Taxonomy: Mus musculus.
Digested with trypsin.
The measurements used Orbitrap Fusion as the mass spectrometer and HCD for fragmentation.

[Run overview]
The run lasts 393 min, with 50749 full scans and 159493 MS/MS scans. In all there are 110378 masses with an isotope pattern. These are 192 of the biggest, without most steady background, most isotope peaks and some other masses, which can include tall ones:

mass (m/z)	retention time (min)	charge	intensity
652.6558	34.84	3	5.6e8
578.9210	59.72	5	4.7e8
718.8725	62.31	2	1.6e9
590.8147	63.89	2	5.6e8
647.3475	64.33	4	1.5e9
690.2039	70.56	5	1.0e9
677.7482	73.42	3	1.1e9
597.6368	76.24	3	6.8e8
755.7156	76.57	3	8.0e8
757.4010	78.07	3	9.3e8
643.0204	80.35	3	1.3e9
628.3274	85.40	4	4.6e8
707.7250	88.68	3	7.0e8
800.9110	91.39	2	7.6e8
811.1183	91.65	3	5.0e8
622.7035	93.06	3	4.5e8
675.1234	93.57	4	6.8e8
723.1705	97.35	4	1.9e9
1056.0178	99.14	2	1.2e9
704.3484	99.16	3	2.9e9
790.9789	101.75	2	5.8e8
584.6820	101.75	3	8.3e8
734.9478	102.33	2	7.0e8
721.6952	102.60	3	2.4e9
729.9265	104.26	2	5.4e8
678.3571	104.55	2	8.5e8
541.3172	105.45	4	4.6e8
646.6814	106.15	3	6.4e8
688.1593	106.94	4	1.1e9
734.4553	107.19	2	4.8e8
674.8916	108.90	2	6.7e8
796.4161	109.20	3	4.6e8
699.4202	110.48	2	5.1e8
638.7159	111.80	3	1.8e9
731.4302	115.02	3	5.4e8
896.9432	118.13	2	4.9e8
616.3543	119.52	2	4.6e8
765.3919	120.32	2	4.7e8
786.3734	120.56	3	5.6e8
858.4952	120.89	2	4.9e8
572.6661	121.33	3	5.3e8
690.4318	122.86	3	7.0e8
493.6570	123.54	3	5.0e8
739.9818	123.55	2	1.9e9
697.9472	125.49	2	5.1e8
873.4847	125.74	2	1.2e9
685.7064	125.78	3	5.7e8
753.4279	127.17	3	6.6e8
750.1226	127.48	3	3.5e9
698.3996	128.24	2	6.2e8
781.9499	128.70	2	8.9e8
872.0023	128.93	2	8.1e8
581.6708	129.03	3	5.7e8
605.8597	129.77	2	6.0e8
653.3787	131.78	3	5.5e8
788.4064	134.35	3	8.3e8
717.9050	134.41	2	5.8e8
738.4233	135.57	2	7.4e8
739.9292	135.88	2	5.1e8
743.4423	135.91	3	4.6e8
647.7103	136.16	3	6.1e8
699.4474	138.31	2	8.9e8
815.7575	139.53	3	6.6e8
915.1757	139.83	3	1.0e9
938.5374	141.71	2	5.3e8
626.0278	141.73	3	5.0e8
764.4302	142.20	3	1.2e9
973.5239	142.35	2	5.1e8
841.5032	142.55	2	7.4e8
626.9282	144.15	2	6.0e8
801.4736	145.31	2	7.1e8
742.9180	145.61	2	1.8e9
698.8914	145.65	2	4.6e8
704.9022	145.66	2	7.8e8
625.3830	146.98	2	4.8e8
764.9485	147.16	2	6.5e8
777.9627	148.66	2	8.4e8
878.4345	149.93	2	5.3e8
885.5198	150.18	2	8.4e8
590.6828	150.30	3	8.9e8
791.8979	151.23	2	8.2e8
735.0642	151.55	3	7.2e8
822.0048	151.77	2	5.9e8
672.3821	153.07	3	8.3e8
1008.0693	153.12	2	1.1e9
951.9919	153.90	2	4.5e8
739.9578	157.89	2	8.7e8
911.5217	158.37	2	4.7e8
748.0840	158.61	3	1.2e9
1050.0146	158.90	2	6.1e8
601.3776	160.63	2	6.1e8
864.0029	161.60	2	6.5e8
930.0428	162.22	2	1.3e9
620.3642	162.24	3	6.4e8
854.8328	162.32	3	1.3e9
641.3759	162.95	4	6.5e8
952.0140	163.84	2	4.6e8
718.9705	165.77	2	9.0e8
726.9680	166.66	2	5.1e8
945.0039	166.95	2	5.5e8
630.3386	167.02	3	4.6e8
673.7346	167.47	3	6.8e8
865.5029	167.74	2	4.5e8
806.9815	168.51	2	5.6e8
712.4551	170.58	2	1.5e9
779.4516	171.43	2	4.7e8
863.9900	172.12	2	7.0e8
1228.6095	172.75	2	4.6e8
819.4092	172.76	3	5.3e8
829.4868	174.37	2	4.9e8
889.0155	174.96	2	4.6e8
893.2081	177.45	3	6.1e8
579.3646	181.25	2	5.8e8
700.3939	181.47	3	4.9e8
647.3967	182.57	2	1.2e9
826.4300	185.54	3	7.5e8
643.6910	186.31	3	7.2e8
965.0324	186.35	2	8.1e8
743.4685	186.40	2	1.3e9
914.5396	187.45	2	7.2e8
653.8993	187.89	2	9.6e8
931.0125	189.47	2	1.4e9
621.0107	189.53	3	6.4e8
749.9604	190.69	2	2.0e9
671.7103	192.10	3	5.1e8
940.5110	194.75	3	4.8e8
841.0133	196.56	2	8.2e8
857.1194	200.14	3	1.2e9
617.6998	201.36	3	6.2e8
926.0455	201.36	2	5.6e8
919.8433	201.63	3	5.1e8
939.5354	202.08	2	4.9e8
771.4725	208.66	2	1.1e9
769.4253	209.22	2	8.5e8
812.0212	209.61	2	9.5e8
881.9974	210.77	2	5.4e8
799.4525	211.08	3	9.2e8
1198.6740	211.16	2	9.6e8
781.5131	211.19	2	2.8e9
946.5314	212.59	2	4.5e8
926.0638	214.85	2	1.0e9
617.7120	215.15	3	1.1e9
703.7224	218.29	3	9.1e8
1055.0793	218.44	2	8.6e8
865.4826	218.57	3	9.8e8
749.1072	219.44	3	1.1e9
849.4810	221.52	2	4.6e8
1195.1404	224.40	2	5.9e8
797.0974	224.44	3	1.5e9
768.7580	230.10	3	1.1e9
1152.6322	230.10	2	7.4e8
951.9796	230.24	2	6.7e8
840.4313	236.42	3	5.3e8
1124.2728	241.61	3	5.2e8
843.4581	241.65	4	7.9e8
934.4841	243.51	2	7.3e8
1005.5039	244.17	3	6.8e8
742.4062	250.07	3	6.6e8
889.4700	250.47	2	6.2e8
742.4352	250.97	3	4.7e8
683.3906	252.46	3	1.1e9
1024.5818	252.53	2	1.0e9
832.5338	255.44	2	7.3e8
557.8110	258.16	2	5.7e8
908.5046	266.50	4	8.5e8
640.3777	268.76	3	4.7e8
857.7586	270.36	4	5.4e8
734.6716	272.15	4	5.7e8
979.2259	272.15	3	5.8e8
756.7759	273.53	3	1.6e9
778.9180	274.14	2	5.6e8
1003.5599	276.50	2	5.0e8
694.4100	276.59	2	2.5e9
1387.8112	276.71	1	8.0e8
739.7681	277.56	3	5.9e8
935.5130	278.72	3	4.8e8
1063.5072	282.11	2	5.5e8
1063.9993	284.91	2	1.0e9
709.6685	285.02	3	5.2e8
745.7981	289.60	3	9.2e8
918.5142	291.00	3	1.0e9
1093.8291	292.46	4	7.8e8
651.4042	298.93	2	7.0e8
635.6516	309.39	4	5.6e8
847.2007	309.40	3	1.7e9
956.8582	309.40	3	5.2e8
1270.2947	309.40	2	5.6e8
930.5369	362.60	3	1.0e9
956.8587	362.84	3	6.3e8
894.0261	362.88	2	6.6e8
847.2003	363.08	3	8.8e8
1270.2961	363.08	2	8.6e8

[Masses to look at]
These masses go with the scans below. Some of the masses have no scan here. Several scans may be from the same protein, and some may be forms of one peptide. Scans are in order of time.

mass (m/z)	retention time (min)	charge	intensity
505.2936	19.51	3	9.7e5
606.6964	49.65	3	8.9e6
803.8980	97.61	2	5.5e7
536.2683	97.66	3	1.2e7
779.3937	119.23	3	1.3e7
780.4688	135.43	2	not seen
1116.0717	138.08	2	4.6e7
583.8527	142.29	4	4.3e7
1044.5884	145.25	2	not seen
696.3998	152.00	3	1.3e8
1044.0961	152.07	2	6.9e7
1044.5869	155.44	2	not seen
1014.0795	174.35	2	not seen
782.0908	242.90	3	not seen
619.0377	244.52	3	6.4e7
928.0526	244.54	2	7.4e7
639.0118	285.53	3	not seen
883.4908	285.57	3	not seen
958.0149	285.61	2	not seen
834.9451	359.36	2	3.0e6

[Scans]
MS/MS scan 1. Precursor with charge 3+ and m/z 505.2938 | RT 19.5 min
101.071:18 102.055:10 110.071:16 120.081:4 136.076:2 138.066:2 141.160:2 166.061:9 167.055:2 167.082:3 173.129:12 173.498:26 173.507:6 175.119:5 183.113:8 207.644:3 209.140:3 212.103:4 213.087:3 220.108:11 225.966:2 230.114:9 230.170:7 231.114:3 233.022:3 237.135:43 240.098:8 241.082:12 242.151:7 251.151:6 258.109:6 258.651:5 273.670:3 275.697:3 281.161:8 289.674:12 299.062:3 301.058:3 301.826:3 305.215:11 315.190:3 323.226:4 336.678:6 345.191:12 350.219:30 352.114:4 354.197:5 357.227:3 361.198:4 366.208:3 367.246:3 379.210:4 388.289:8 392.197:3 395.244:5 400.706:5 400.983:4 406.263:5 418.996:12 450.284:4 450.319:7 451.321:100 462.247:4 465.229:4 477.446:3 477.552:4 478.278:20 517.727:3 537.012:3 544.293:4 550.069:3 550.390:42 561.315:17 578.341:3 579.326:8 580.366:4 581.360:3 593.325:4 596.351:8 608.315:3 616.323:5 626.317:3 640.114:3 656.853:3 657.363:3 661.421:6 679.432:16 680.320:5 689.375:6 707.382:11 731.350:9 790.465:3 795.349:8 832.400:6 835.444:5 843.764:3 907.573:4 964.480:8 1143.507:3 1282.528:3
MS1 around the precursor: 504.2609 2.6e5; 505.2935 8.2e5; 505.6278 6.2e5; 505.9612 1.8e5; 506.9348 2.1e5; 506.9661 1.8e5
Assigned peaks: {"451.321": "y1", "550.390": "y2", "275.697": "y2++", "679.432": "y3", "237.135": "b2", "350.219": "b3", "478.278": "b4", "579.326": "b5", "707.382": "b6", "354.197": "b6++", "835.444": "b7", "964.480": "b8", "661.421": "y3-H2O", "790.465": "y4-NH3", "395.244": "y4-H2O++", "561.315": "b5-H2O", "281.161": "b5-H2O++", "689.375": "b6-H2O", "345.191": "b6-H2O++", "209.140": "a2", "450.284": "a4", "212.103": "internal QT-H2O", "230.114": "internal QT", "240.098": "internal QE-H2O", "242.151": "internal LQ", "251.151": "internal HL", "258.109": "internal QE", "379.210": "internal HLQ", "101.071": "immonium Q", "102.055": "immonium E", "110.071": "immonium H", "305.215": "tag ion"}
First choice: VHLQTQQEVK[TMTpro] 0.99

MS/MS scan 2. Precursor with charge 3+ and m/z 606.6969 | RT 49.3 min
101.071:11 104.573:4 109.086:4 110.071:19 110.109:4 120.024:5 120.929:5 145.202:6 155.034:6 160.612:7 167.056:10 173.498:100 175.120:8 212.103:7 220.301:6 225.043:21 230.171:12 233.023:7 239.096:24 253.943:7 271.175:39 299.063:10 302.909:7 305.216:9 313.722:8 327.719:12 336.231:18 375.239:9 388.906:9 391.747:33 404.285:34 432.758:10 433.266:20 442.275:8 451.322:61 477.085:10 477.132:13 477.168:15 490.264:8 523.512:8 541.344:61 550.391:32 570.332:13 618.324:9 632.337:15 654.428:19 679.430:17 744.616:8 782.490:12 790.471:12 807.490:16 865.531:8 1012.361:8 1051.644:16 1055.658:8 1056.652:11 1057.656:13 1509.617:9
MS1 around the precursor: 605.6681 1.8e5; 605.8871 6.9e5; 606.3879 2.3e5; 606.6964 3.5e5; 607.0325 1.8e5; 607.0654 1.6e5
Against scan 1, the neutral mass is about 304.21 Da heavier. Shared peaks include that scan's y1, y2 and y3. Shifted by that mass: that scan's b2 to 541.344, b3 to 654.428, b4 to 782.490.
Assigned peaks: {"451.322": "y1", "550.391": "y2", "679.430": "y3", "807.490": "y4", "404.285": "b1", "541.344": "b2", "271.175": "b2++", "654.428": "b3", "327.719": "b3++", "782.490": "b4", "391.747": "b4++", "442.275": "b5++", "570.332": "b7++", "790.471": "y4-NH3", "865.531": "b5-H2O", "433.266": "b5-H2O++", "101.071": "immonium Q", "110.071": "immonium H", "305.216": "tag ion"}
First choice: [TMTpro]-VHLQTQQEVK[TMTpro] 0.99

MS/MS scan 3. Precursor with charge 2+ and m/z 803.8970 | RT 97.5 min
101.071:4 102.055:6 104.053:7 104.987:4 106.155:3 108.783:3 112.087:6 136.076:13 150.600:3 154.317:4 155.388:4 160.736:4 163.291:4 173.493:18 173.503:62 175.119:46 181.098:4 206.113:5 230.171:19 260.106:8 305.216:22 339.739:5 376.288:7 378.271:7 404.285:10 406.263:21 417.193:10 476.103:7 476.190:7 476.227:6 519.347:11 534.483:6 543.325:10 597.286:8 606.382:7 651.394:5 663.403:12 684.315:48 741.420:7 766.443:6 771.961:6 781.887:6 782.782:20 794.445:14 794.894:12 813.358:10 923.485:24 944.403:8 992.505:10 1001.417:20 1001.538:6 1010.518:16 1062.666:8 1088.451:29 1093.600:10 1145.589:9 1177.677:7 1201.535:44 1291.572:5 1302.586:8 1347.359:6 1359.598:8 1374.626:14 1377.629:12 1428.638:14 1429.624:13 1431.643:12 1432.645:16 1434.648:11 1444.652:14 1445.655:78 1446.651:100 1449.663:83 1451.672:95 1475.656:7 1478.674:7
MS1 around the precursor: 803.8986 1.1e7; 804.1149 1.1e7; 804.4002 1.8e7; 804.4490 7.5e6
Assigned peaks: {"175.119": "y1", "597.286": "y4", "684.315": "y5", "813.358": "y6", "944.403": "y7", "1001.417": "y8", "1088.451": "y9", "1201.535": "y10", "406.263": "b1", "519.347": "b2", "606.382": "b3", "663.403": "b4", "794.445": "b5", "923.485": "b6", "1010.518": "b7", "417.193": "y3-NH3", "992.505": "b7-H2O", "378.271": "a1", "766.443": "a5", "794.894": "p-H2O++", "102.055": "immonium E", "104.053": "immonium M", "112.087": "immonium R-NH3", "136.076": "immonium Y", "305.216": "tag ion"}
First choice: [TMTpro]-TLSGMESYC[Carbamidomethyl]VR 0.99

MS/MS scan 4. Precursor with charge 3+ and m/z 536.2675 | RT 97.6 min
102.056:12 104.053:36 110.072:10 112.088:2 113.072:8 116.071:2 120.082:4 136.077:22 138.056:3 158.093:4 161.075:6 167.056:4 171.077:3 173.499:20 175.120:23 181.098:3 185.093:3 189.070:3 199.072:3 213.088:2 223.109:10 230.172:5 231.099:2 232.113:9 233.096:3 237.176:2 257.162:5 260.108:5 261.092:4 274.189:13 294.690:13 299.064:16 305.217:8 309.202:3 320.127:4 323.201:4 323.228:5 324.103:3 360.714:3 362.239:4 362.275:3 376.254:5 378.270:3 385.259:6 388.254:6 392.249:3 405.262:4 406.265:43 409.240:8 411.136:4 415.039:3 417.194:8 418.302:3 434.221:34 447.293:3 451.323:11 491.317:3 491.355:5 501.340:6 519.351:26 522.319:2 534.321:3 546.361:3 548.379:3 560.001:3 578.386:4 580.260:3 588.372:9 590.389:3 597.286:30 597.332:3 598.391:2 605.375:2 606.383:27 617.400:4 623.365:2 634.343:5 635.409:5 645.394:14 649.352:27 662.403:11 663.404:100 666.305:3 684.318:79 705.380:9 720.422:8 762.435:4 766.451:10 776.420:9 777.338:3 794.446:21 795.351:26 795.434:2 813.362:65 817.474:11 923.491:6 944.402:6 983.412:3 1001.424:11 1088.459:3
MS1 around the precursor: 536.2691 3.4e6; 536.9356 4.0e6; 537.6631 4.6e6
The same neutral mass as scan 3, at another charge and at about the same time. The peaks in common include that scan's b6, y1, y4, y5, y6, y7, y8 and y9.
Assigned peaks: {"175.120": "y1", "274.189": "y2", "434.221": "y3", "597.286": "y4", "684.318": "y5", "813.362": "y6", "944.402": "y7", "1001.424": "y8", "1088.459": "y9", "406.265": "b1", "519.351": "b2", "606.383": "b3", "663.404": "b4", "794.446": "b5", "923.491": "b6", "158.093": "y1-NH3", "257.162": "y2-NH3", "417.194": "y3-NH3", "580.260": "y4-NH3", "666.305": "y5-H2O", "795.351": "y6-H2O", "983.412": "y8-H2O", "501.340": "b2-H2O", "588.372": "b3-H2O", "645.394": "b4-H2O", "378.270": "a1", "491.355": "a2", "578.386": "a3", "635.409": "a4", "766.451": "a5", "161.075": "internal GM-CO", "189.070": "internal GM", "232.113": "internal C[Carbamidomethyl]V-CO", "233.096": "internal ME-CO", "260.108": "internal C[Carbamidomethyl]V", "261.092": "internal ME", "324.103": "internal YC[Carbamidomethyl]", "411.136": "internal SYC[Carbamidomethyl]", "102.056": "immonium E", "104.053": "immonium M", "112.088": "immonium R-NH3", "136.077": "immonium Y", "305.217": "tag ion"}
First choice: [TMTpro]-TLSGMESYC[Carbamidomethyl]VR 0.99

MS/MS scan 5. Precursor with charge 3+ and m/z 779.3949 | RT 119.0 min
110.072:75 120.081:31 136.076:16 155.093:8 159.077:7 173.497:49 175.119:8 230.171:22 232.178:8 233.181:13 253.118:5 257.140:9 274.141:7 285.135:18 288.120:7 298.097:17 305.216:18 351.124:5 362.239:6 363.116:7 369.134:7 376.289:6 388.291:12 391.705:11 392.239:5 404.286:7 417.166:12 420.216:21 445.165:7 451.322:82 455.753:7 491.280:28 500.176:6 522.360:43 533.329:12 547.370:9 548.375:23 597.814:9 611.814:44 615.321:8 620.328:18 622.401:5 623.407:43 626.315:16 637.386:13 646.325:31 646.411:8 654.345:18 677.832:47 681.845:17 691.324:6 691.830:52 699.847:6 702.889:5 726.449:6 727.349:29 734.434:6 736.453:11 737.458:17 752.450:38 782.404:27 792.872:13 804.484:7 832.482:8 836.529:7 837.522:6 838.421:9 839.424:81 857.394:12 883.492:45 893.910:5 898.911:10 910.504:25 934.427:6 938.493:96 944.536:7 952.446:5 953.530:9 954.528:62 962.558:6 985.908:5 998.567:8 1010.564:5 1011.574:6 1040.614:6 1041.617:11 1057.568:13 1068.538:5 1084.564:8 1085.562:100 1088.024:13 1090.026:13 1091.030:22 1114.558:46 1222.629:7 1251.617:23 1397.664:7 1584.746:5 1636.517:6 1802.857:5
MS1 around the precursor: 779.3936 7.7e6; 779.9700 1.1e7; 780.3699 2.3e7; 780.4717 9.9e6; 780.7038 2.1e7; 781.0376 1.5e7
Assigned peaks: {"451.322": "y1", "522.360": "y2", "623.407": "y3", "752.450": "y4", "883.492": "y5", "954.528": "y6", "1114.558": "y7", "1251.617": "y8", "626.315": "y8++", "699.847": "y9++", "362.239": "b1", "491.280": "b2", "654.345": "b3", "782.404": "b4", "839.424": "b5", "938.493": "b6", "1085.562": "b7", "1222.629": "b8", "611.814": "b8++", "691.830": "b9++", "727.349": "b10++", "1584.746": "b11", "792.872": "b11++", "857.394": "b12++", "734.434": "y4-H2O", "1068.538": "b7-NH3", "898.911": "b13-H2O++", "934.427": "b14-H2O++", "910.504": "a6", "1057.568": "a7", "257.140": "internal FH-CO", "285.135": "internal FH", "298.097": "internal HC[Carbamidomethyl]", "363.116": "internal C[Carbamidomethyl]AM", "369.134": "internal HC[Carbamidomethyl]A", "445.165": "internal FHC[Carbamidomethyl]", "500.176": "internal HC[Carbamidomethyl]AM", "110.072": "immonium H", "120.081": "immonium F", "136.076": "immonium Y", "305.216": "tag ion"}
First choice: [TMTpro]-GEYQGVFHC[Carbamidomethyl]AMETAK[TMTpro] 0.99

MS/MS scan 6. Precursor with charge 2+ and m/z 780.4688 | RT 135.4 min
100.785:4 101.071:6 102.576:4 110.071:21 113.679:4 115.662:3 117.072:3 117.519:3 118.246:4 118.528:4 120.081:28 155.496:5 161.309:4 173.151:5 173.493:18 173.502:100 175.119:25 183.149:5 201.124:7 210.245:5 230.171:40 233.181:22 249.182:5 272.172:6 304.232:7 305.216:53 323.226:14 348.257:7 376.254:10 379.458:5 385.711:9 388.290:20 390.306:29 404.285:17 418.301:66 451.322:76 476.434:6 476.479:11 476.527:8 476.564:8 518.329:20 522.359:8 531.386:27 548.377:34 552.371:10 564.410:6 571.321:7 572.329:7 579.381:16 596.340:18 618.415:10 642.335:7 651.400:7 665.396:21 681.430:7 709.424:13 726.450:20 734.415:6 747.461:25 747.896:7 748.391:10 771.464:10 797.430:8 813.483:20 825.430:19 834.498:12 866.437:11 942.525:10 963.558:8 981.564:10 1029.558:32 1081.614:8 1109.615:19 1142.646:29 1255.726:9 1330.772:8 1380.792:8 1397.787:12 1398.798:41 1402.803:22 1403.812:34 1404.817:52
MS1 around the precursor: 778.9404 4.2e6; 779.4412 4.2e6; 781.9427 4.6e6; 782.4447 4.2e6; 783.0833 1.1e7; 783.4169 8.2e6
Assigned peaks: {"451.322": "y1", "579.381": "y2", "726.450": "y3", "813.483": "y4", "942.525": "y5", "1029.558": "y6", "1142.646": "y7", "418.301": "b1", "531.386": "b2", "618.415": "b3", "747.461": "b4", "834.498": "b5", "981.564": "b6", "1109.615": "b7", "709.424": "y3-NH3", "963.558": "b6-H2O", "390.306": "a1", "771.464": "p-H2O++", "101.071": "immonium Q", "120.081": "immonium F", "305.216": "tag ion"}
First choice: [TMTpro]-IISESFQK[TMTpro] 0.99

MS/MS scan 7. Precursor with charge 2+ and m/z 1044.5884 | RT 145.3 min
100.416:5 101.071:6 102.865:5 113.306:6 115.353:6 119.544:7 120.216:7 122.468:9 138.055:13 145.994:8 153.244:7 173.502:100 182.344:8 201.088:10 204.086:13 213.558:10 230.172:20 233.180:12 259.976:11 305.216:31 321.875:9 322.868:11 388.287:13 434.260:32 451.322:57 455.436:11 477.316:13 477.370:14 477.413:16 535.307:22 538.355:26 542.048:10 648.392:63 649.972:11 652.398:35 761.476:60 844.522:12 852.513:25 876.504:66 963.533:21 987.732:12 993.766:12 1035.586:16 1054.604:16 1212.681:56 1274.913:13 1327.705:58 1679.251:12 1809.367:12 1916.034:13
Assigned peaks: {"451.322": "y1", "538.355": "y2", "652.398": "y3", "852.513": "y5", "1054.604": "y7", "1212.681": "y9", "1327.705": "y10", "434.260": "b1", "535.307": "b2", "648.392": "b3", "761.476": "b4", "876.504": "b5", "963.533": "b6", "1035.586": "p-H2O++", "305.216": "tag ion"}
First choice: [TMTpro]-ETLLN[Deamidated]SATTSLNSK[TMTpro] 0.99

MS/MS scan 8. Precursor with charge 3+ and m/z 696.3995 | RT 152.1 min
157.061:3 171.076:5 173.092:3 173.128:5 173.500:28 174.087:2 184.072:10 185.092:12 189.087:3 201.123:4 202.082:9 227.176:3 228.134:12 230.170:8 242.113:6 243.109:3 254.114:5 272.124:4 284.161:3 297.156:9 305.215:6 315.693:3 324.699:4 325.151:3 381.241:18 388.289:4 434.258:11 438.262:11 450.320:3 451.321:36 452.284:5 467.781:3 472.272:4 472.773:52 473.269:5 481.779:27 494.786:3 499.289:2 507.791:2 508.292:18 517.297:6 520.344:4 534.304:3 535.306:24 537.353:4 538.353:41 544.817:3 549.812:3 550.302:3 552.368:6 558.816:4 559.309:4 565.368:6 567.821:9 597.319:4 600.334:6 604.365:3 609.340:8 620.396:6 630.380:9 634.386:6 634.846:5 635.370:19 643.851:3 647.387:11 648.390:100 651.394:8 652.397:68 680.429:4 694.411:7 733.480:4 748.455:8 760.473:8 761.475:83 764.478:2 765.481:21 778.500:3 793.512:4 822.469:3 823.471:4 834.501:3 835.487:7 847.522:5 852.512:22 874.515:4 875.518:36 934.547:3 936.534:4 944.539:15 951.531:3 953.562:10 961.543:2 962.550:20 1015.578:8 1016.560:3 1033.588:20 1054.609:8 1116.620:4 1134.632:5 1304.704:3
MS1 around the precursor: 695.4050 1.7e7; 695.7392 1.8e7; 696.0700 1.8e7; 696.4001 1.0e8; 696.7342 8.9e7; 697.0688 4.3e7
Against scan 7, the neutral mass is about 0.99 Da lighter. Shared peaks include that scan's b2, b3, b4, y1, y2, y3, y5 and y7. Shifted by that mass: scan 7's b5 to 875.518, b6 to 962.550.
Assigned peaks: {"451.321": "y1", "538.353": "y2", "652.397": "y3", "765.481": "y4", "852.512": "y5", "953.562": "y6", "1054.609": "y7", "434.258": "b1", "535.306": "b2", "648.390": "b3", "761.475": "b4", "875.518": "b5", "962.550": "b6", "1033.588": "b7", "1134.632": "b8", "520.344": "y2-H2O", "634.386": "y3-H2O", "635.370": "y3-NH3", "748.455": "y4-NH3", "834.501": "y5-H2O", "835.487": "y5-NH3", "936.534": "y6-NH3", "517.297": "b2-H2O", "630.380": "b3-H2O", "944.539": "b6-H2O", "1015.578": "b7-H2O", "1016.560": "b7-NH3", "1116.620": "b8-H2O", "1304.704": "b10-H2O", "620.396": "a3", "733.480": "a4", "847.522": "a5", "171.076": "internal TS-H2O", "173.092": "internal AT", "173.128": "internal SL-CO", "174.087": "internal NS-CO", "184.072": "internal NS-H2O", "189.087": "internal TS", "201.123": "internal SL", "202.082": "internal NS", "227.176": "internal LL", "228.134": "internal LN", "305.215": "tag ion"}
First choice: [TMTpro]-ETLLNSATTSLNSK[TMTpro] 0.99
Apparently also in the isolation window: [TMTpro]-FLEQQNQVLQTK[TMTpro] (3+, m/z 695.41): y2 552.368, b2 565.368, y3 680.429, b3 694.411, y4 793.512, b4 822.469

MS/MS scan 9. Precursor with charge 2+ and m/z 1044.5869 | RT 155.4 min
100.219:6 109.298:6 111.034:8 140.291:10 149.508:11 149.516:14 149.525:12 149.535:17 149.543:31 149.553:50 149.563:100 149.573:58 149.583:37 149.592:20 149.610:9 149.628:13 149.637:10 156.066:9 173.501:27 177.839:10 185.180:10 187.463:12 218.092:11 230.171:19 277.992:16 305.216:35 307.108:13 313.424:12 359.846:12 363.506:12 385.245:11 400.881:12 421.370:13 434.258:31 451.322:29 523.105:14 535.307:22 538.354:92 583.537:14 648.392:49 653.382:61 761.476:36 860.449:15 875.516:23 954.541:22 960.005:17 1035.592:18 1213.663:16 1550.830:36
The same precursor as scan 7, but 10 min later. A modification may sit on another residue here, which would move the fragments between the two sites. Shared peaks include that scan's b1, b2, b3, b4, y1 and y2.
Assigned peaks: {"451.322": "y1", "538.354": "y2", "653.382": "y3", "954.541": "y6", "1213.663": "y9", "434.258": "b1", "535.307": "b2", "648.392": "b3", "761.476": "b4", "875.516": "b5", "1550.830": "b12", "1035.592": "p-H2O++", "305.216": "tag ion"}
First choice: [TMTpro]-ETLLNSATTSLN[Deamidated]SK[TMTpro] 0.99

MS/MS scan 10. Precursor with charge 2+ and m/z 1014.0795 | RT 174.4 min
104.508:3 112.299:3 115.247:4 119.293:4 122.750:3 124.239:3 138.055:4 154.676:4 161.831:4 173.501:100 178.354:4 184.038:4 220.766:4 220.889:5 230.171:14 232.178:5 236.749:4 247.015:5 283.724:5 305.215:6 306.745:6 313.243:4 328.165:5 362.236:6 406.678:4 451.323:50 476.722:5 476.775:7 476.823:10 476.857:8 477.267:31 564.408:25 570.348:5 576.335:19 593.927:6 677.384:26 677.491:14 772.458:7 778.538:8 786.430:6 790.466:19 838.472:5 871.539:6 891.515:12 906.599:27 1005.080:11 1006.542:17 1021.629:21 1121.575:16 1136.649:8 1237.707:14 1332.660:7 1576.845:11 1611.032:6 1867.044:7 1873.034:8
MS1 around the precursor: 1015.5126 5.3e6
Assigned peaks: {"451.323": "y1", "564.408": "y2", "677.491": "y3", "778.538": "y4", "906.599": "y6", "1021.629": "y7", "1136.649": "y8", "1237.707": "y9", "362.236": "b1", "477.267": "b2", "576.335": "b3", "677.384": "b4", "790.466": "b5", "891.515": "b6", "1006.542": "b7", "1121.575": "b8", "1576.845": "b13", "772.458": "b5-H2O", "1332.660": "b11-H2O", "1005.080": "p-H2O++", "305.215": "tag ion"}
First choice: [TMTpro]-GDVTITN[Deamidated]DGATILK[TMTpro] 0.99

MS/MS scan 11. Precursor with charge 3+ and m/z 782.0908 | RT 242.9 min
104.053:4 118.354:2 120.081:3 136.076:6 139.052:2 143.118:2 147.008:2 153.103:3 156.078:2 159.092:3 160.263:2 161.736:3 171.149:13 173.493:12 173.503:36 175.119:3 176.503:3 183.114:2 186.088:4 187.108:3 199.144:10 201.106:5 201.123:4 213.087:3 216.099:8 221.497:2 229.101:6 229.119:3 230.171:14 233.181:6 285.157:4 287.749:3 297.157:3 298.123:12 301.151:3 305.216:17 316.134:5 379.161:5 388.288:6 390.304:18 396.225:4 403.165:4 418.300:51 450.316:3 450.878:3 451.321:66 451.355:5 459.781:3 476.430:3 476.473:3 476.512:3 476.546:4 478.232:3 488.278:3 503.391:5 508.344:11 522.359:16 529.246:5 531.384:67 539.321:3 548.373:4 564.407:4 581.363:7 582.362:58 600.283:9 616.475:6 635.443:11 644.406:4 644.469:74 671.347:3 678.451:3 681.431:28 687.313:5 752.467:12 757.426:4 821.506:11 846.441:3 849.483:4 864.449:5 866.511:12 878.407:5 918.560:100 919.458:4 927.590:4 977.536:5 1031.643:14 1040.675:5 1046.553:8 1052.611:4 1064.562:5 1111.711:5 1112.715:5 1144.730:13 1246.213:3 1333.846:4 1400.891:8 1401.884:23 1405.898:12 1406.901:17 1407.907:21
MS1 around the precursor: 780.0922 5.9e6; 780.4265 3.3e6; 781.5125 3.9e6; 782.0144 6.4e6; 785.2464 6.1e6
Assigned peaks: {"451.321": "y1", "582.362": "y2", "681.431": "y3", "752.467": "y4", "866.511": "y5", "1052.611": "y7", "199.144": "b2", "864.449": "b8", "977.536": "b9", "1064.562": "b10", "849.483": "y5-NH3", "396.225": "b4-H2O", "846.441": "b8-H2O", "1046.553": "b10-H2O", "171.149": "a2", "285.157": "internal VNA", "298.123": "internal SPM-H2O", "301.151": "internal SVN", "316.134": "internal SPM", "379.161": "internal SQY", "403.165": "internal SPMS", "478.232": "internal VSQY", "529.246": "internal PMSVN", "600.283": "internal PMSVNA", "104.053": "immonium M", "136.076": "immonium Y", "305.216": "tag ion"}
First choice: VVSQYSSLLSPMSVNAVMK[TMTpro] 0.99

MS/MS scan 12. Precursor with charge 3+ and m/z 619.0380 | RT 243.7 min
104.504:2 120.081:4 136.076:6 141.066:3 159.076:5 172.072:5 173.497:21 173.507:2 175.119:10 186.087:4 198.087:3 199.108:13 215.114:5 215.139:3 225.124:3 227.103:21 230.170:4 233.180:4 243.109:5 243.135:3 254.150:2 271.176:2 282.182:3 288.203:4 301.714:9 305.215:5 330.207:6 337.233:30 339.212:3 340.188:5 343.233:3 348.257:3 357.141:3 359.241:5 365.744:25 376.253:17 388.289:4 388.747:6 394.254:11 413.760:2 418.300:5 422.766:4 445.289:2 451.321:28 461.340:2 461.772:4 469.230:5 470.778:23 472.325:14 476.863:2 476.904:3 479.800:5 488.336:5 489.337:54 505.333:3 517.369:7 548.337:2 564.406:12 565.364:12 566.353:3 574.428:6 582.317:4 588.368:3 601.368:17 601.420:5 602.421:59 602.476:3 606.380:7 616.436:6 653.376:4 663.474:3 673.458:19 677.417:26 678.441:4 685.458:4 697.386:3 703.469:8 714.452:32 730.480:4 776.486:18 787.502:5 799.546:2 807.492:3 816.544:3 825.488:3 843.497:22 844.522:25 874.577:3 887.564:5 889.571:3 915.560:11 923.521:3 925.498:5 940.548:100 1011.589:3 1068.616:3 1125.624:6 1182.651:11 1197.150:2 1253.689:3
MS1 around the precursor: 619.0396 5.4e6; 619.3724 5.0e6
Assigned peaks: {"175.119": "y1", "288.203": "y2", "359.241": "y3", "472.325": "y4", "601.368": "y5", "714.452": "y6", "843.497": "y7", "940.548": "y8", "470.778": "y8++", "1011.589": "y9", "1068.616": "y10", "1125.624": "y11", "1182.651": "y12", "1253.689": "y13", "376.253": "b1", "489.337": "b2", "602.421": "b3", "673.458": "b4", "730.480": "b5", "787.502": "b6", "844.522": "b7", "915.560": "b8", "271.176": "y2-NH3", "825.488": "y7-H2O", "923.521": "y8-NH3", "461.772": "y8-H2O++", "348.257": "a1", "461.340": "a2", "574.428": "a3", "887.564": "a8", "172.072": "internal GGG", "186.087": "internal AGG", "199.108": "internal PE-CO", "215.139": "internal EI-CO", "225.124": "internal EI-H2O", "227.103": "internal PE", "243.109": "internal AGGG", "243.135": "internal EI", "340.188": "internal PEI", "469.230": "internal PEIE", "582.317": "internal PEIEL", "305.215": "tag ion"}
First choice: [TMTpro]-ALIAGGGAPEIELALR 0.99

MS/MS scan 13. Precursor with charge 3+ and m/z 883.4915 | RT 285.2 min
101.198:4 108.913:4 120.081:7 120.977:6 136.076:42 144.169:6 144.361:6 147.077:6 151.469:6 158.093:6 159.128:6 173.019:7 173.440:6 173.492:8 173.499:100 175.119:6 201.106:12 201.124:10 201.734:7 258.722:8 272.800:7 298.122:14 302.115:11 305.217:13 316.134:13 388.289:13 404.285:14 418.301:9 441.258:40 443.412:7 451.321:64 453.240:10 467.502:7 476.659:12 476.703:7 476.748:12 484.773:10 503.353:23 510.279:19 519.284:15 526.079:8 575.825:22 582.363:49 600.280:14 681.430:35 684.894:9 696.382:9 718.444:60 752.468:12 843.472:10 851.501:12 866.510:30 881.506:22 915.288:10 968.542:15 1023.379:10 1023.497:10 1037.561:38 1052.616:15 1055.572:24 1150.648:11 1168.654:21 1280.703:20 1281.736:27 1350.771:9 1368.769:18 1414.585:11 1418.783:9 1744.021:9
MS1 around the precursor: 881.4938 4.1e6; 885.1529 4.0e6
Compared with scan 11, the neutral mass is about 304.20 Da heavier. Shared peaks include scan 11's y1, y2, y3, y4, y5 and y7. Shifted by that mass: that scan's b2 to 503.353, b8 to 1168.654, b9 to 1281.736, b10 to 1368.769.
Assigned peaks: {"451.321": "y1", "582.363": "y2", "681.430": "y3", "752.468": "y4", "866.510": "y5", "1052.616": "y7", "1280.703": "y9", "404.285": "b1", "503.353": "b2", "718.444": "b4", "881.506": "b5", "968.542": "b6", "1055.572": "b7", "1168.654": "b8", "1281.736": "b9", "1368.769": "b10", "1037.561": "b7-H2O", "1150.648": "b8-H2O", "1350.771": "b10-H2O", "201.124": "internal SL", "298.122": "internal SPM-H2O", "316.134": "internal SPM", "600.280": "internal PMSVNA", "136.076": "immonium Y", "305.217": "tag ion"}
First choice: [TMTpro]-VVSQYSSLLSPMSVNAVMK[TMTpro] 0.99

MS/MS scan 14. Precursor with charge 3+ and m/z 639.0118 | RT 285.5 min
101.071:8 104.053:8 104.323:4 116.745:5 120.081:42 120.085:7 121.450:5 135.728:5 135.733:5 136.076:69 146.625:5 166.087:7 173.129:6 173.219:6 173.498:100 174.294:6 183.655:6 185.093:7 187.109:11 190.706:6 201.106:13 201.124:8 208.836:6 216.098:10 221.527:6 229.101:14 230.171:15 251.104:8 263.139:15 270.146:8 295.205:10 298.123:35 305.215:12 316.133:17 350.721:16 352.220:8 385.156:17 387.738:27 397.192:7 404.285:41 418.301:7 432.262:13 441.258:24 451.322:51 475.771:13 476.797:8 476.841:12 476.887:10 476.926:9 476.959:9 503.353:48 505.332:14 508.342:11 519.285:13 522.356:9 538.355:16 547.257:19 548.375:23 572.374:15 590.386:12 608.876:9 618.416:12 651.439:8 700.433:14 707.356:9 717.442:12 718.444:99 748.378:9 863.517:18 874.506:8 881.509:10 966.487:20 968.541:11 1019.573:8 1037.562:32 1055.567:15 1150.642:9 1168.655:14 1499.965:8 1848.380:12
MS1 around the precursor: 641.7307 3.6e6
Against scan 13, this peptide measures about 733.44 Da lighter. The peaks in common include scan 13's b1, b2, b4, b5, b6, b7 and b8. Shifted by that mass: that scan's y9 to 547.257 (y5 here).
Assigned peaks: {"547.257": "y5", "404.285": "b1", "503.353": "b2", "590.386": "b3", "718.444": "b4", "881.509": "b5", "968.541": "b6", "1055.567": "b7", "1168.655": "b8", "572.374": "b3-H2O", "700.433": "b4-H2O", "1037.562": "b7-H2O", "1150.642": "b8-H2O", "298.123": "internal SPM-H2O", "316.133": "internal SPM", "101.071": "immonium Q", "104.053": "immonium M", "136.076": "immonium Y", "305.215": "tag ion"}
First choice: [TMTpro]-VVSQYSSLLSPMSVN 0.99

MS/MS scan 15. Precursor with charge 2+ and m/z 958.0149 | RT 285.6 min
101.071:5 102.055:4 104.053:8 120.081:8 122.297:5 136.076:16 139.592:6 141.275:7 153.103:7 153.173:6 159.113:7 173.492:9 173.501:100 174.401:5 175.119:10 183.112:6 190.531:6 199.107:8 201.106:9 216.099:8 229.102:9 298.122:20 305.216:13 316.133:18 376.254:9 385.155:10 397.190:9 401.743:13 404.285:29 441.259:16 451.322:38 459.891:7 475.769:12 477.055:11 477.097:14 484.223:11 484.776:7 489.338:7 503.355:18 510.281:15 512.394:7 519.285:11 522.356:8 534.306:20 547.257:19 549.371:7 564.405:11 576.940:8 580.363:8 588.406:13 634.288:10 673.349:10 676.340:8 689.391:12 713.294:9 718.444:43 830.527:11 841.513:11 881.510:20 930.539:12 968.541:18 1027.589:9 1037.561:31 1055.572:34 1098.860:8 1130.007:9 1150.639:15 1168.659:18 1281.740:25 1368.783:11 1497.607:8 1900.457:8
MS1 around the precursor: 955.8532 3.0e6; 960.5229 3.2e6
The same neutral mass as scan 14, at another charge and at about the same time. Recurring here: scan 14's b1, b2, b4, b5, b6, b7, b8 and y5.
Assigned peaks: {"547.257": "y5", "634.288": "y6", "404.285": "b1", "503.355": "b2", "718.444": "b4", "881.510": "b5", "968.541": "b6", "1055.572": "b7", "1168.659": "b8", "1281.740": "b9", "1368.783": "b10", "1037.561": "b7-H2O", "1150.639": "b8-H2O", "298.122": "internal SPM-H2O", "316.133": "internal SPM", "101.071": "immonium Q", "104.053": "immonium M", "136.076": "immonium Y", "305.216": "tag ion"}
First choice: [TMTpro]-VVSQYSSLLSPMSVN 0.99

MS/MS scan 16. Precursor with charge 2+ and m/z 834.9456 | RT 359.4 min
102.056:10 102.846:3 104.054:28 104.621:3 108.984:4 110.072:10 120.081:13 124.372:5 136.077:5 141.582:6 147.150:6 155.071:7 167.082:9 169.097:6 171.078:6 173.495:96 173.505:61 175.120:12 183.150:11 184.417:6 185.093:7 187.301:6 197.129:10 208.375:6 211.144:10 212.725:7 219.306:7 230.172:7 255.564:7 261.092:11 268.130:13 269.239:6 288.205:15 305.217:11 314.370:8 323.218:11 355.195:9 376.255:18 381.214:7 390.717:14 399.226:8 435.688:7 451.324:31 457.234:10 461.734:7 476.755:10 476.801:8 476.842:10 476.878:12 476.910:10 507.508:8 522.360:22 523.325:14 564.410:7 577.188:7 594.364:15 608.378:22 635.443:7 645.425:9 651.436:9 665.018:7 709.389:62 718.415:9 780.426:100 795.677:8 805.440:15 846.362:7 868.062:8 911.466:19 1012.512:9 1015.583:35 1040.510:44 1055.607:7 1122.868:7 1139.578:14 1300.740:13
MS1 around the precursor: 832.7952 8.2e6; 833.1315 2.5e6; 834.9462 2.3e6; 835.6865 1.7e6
Assigned peaks: {"376.255": "b1", "523.325": "b2", "594.364": "b3", "709.389": "b4", "780.426": "b5", "911.466": "b6", "1040.510": "b7", "1139.578": "b8", "399.226": "y4-H2O", "1012.512": "a7", "102.056": "immonium E", "104.054": "immonium M", "120.081": "immonium F", "305.217": "tag ion"}
First choice: [TMTpro]-AFADAMEVIPSTL 0.99

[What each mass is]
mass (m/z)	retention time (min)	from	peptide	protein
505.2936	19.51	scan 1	VHLQTQQEVK[TMTpro]	Slc25a10
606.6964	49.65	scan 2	[TMTpro]-VHLQTQQEVK[TMTpro]	Slc25a10
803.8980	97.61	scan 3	[TMTpro]-TLSGMESYC[Carbamidomethyl]VR	Cct4
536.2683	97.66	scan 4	[TMTpro]-TLSGMESYC[Carbamidomethyl]VR	Cct4
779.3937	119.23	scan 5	[TMTpro]-GEYQGVFHC[Carbamidomethyl]AMETAK[TMTpro]	Slc25a10
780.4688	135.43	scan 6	[TMTpro]-IISESFQK[TMTpro]	Cct4
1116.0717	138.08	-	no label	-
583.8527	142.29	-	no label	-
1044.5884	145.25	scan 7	[TMTpro]-ETLLN[Deamidated]SATTSLNSK[TMTpro]	Cct4
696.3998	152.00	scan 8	[TMTpro]-ETLLNSATTSLNSK[TMTpro]	Cct4
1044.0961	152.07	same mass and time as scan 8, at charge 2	[TMTpro]-ETLLNSATTSLNSK[TMTpro]	Cct4
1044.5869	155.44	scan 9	[TMTpro]-ETLLNSATTSLN[Deamidated]SK[TMTpro]	Cct4
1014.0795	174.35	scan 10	[TMTpro]-GDVTITN[Deamidated]DGATILK[TMTpro]	Cct4 (or a close relative)
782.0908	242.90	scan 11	VVSQYSSLLSPMSVNAVMK[TMTpro]	Cct4
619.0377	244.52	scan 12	[TMTpro]-ALIAGGGAPEIELALR	Cct4
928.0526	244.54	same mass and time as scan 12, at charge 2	[TMTpro]-ALIAGGGAPEIELALR	Cct4
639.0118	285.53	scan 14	[TMTpro]-VVSQYSSLLSPMSVN	Cct4
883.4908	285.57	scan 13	[TMTpro]-VVSQYSSLLSPMSVNAVMK[TMTpro]	Cct4
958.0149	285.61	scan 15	[TMTpro]-VVSQYSSLLSPMSVN	Cct4
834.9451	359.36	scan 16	[TMTpro]-AFADAMEVIPSTL	Cct4

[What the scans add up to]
- Scans 1, 2 and 5: 2 peptides of Mitochondrial dicarboxylate carrier (Slc25a10, Q9QZD8). These scans cover residues 31-40 and 231-245 of its 287 residues.
- Scans 3, 4, 6, 7, 8, 9, 10, 11, 12, 13, 14, 15 and 16: 8 peptides of T-complex protein 1 subunit delta (Cct4, P80315). These scans cover residues 66-79, 132-139, 161-193, 420-435 and 442-465 of its 539 residues. 1 of the peptides could also come from a close relative.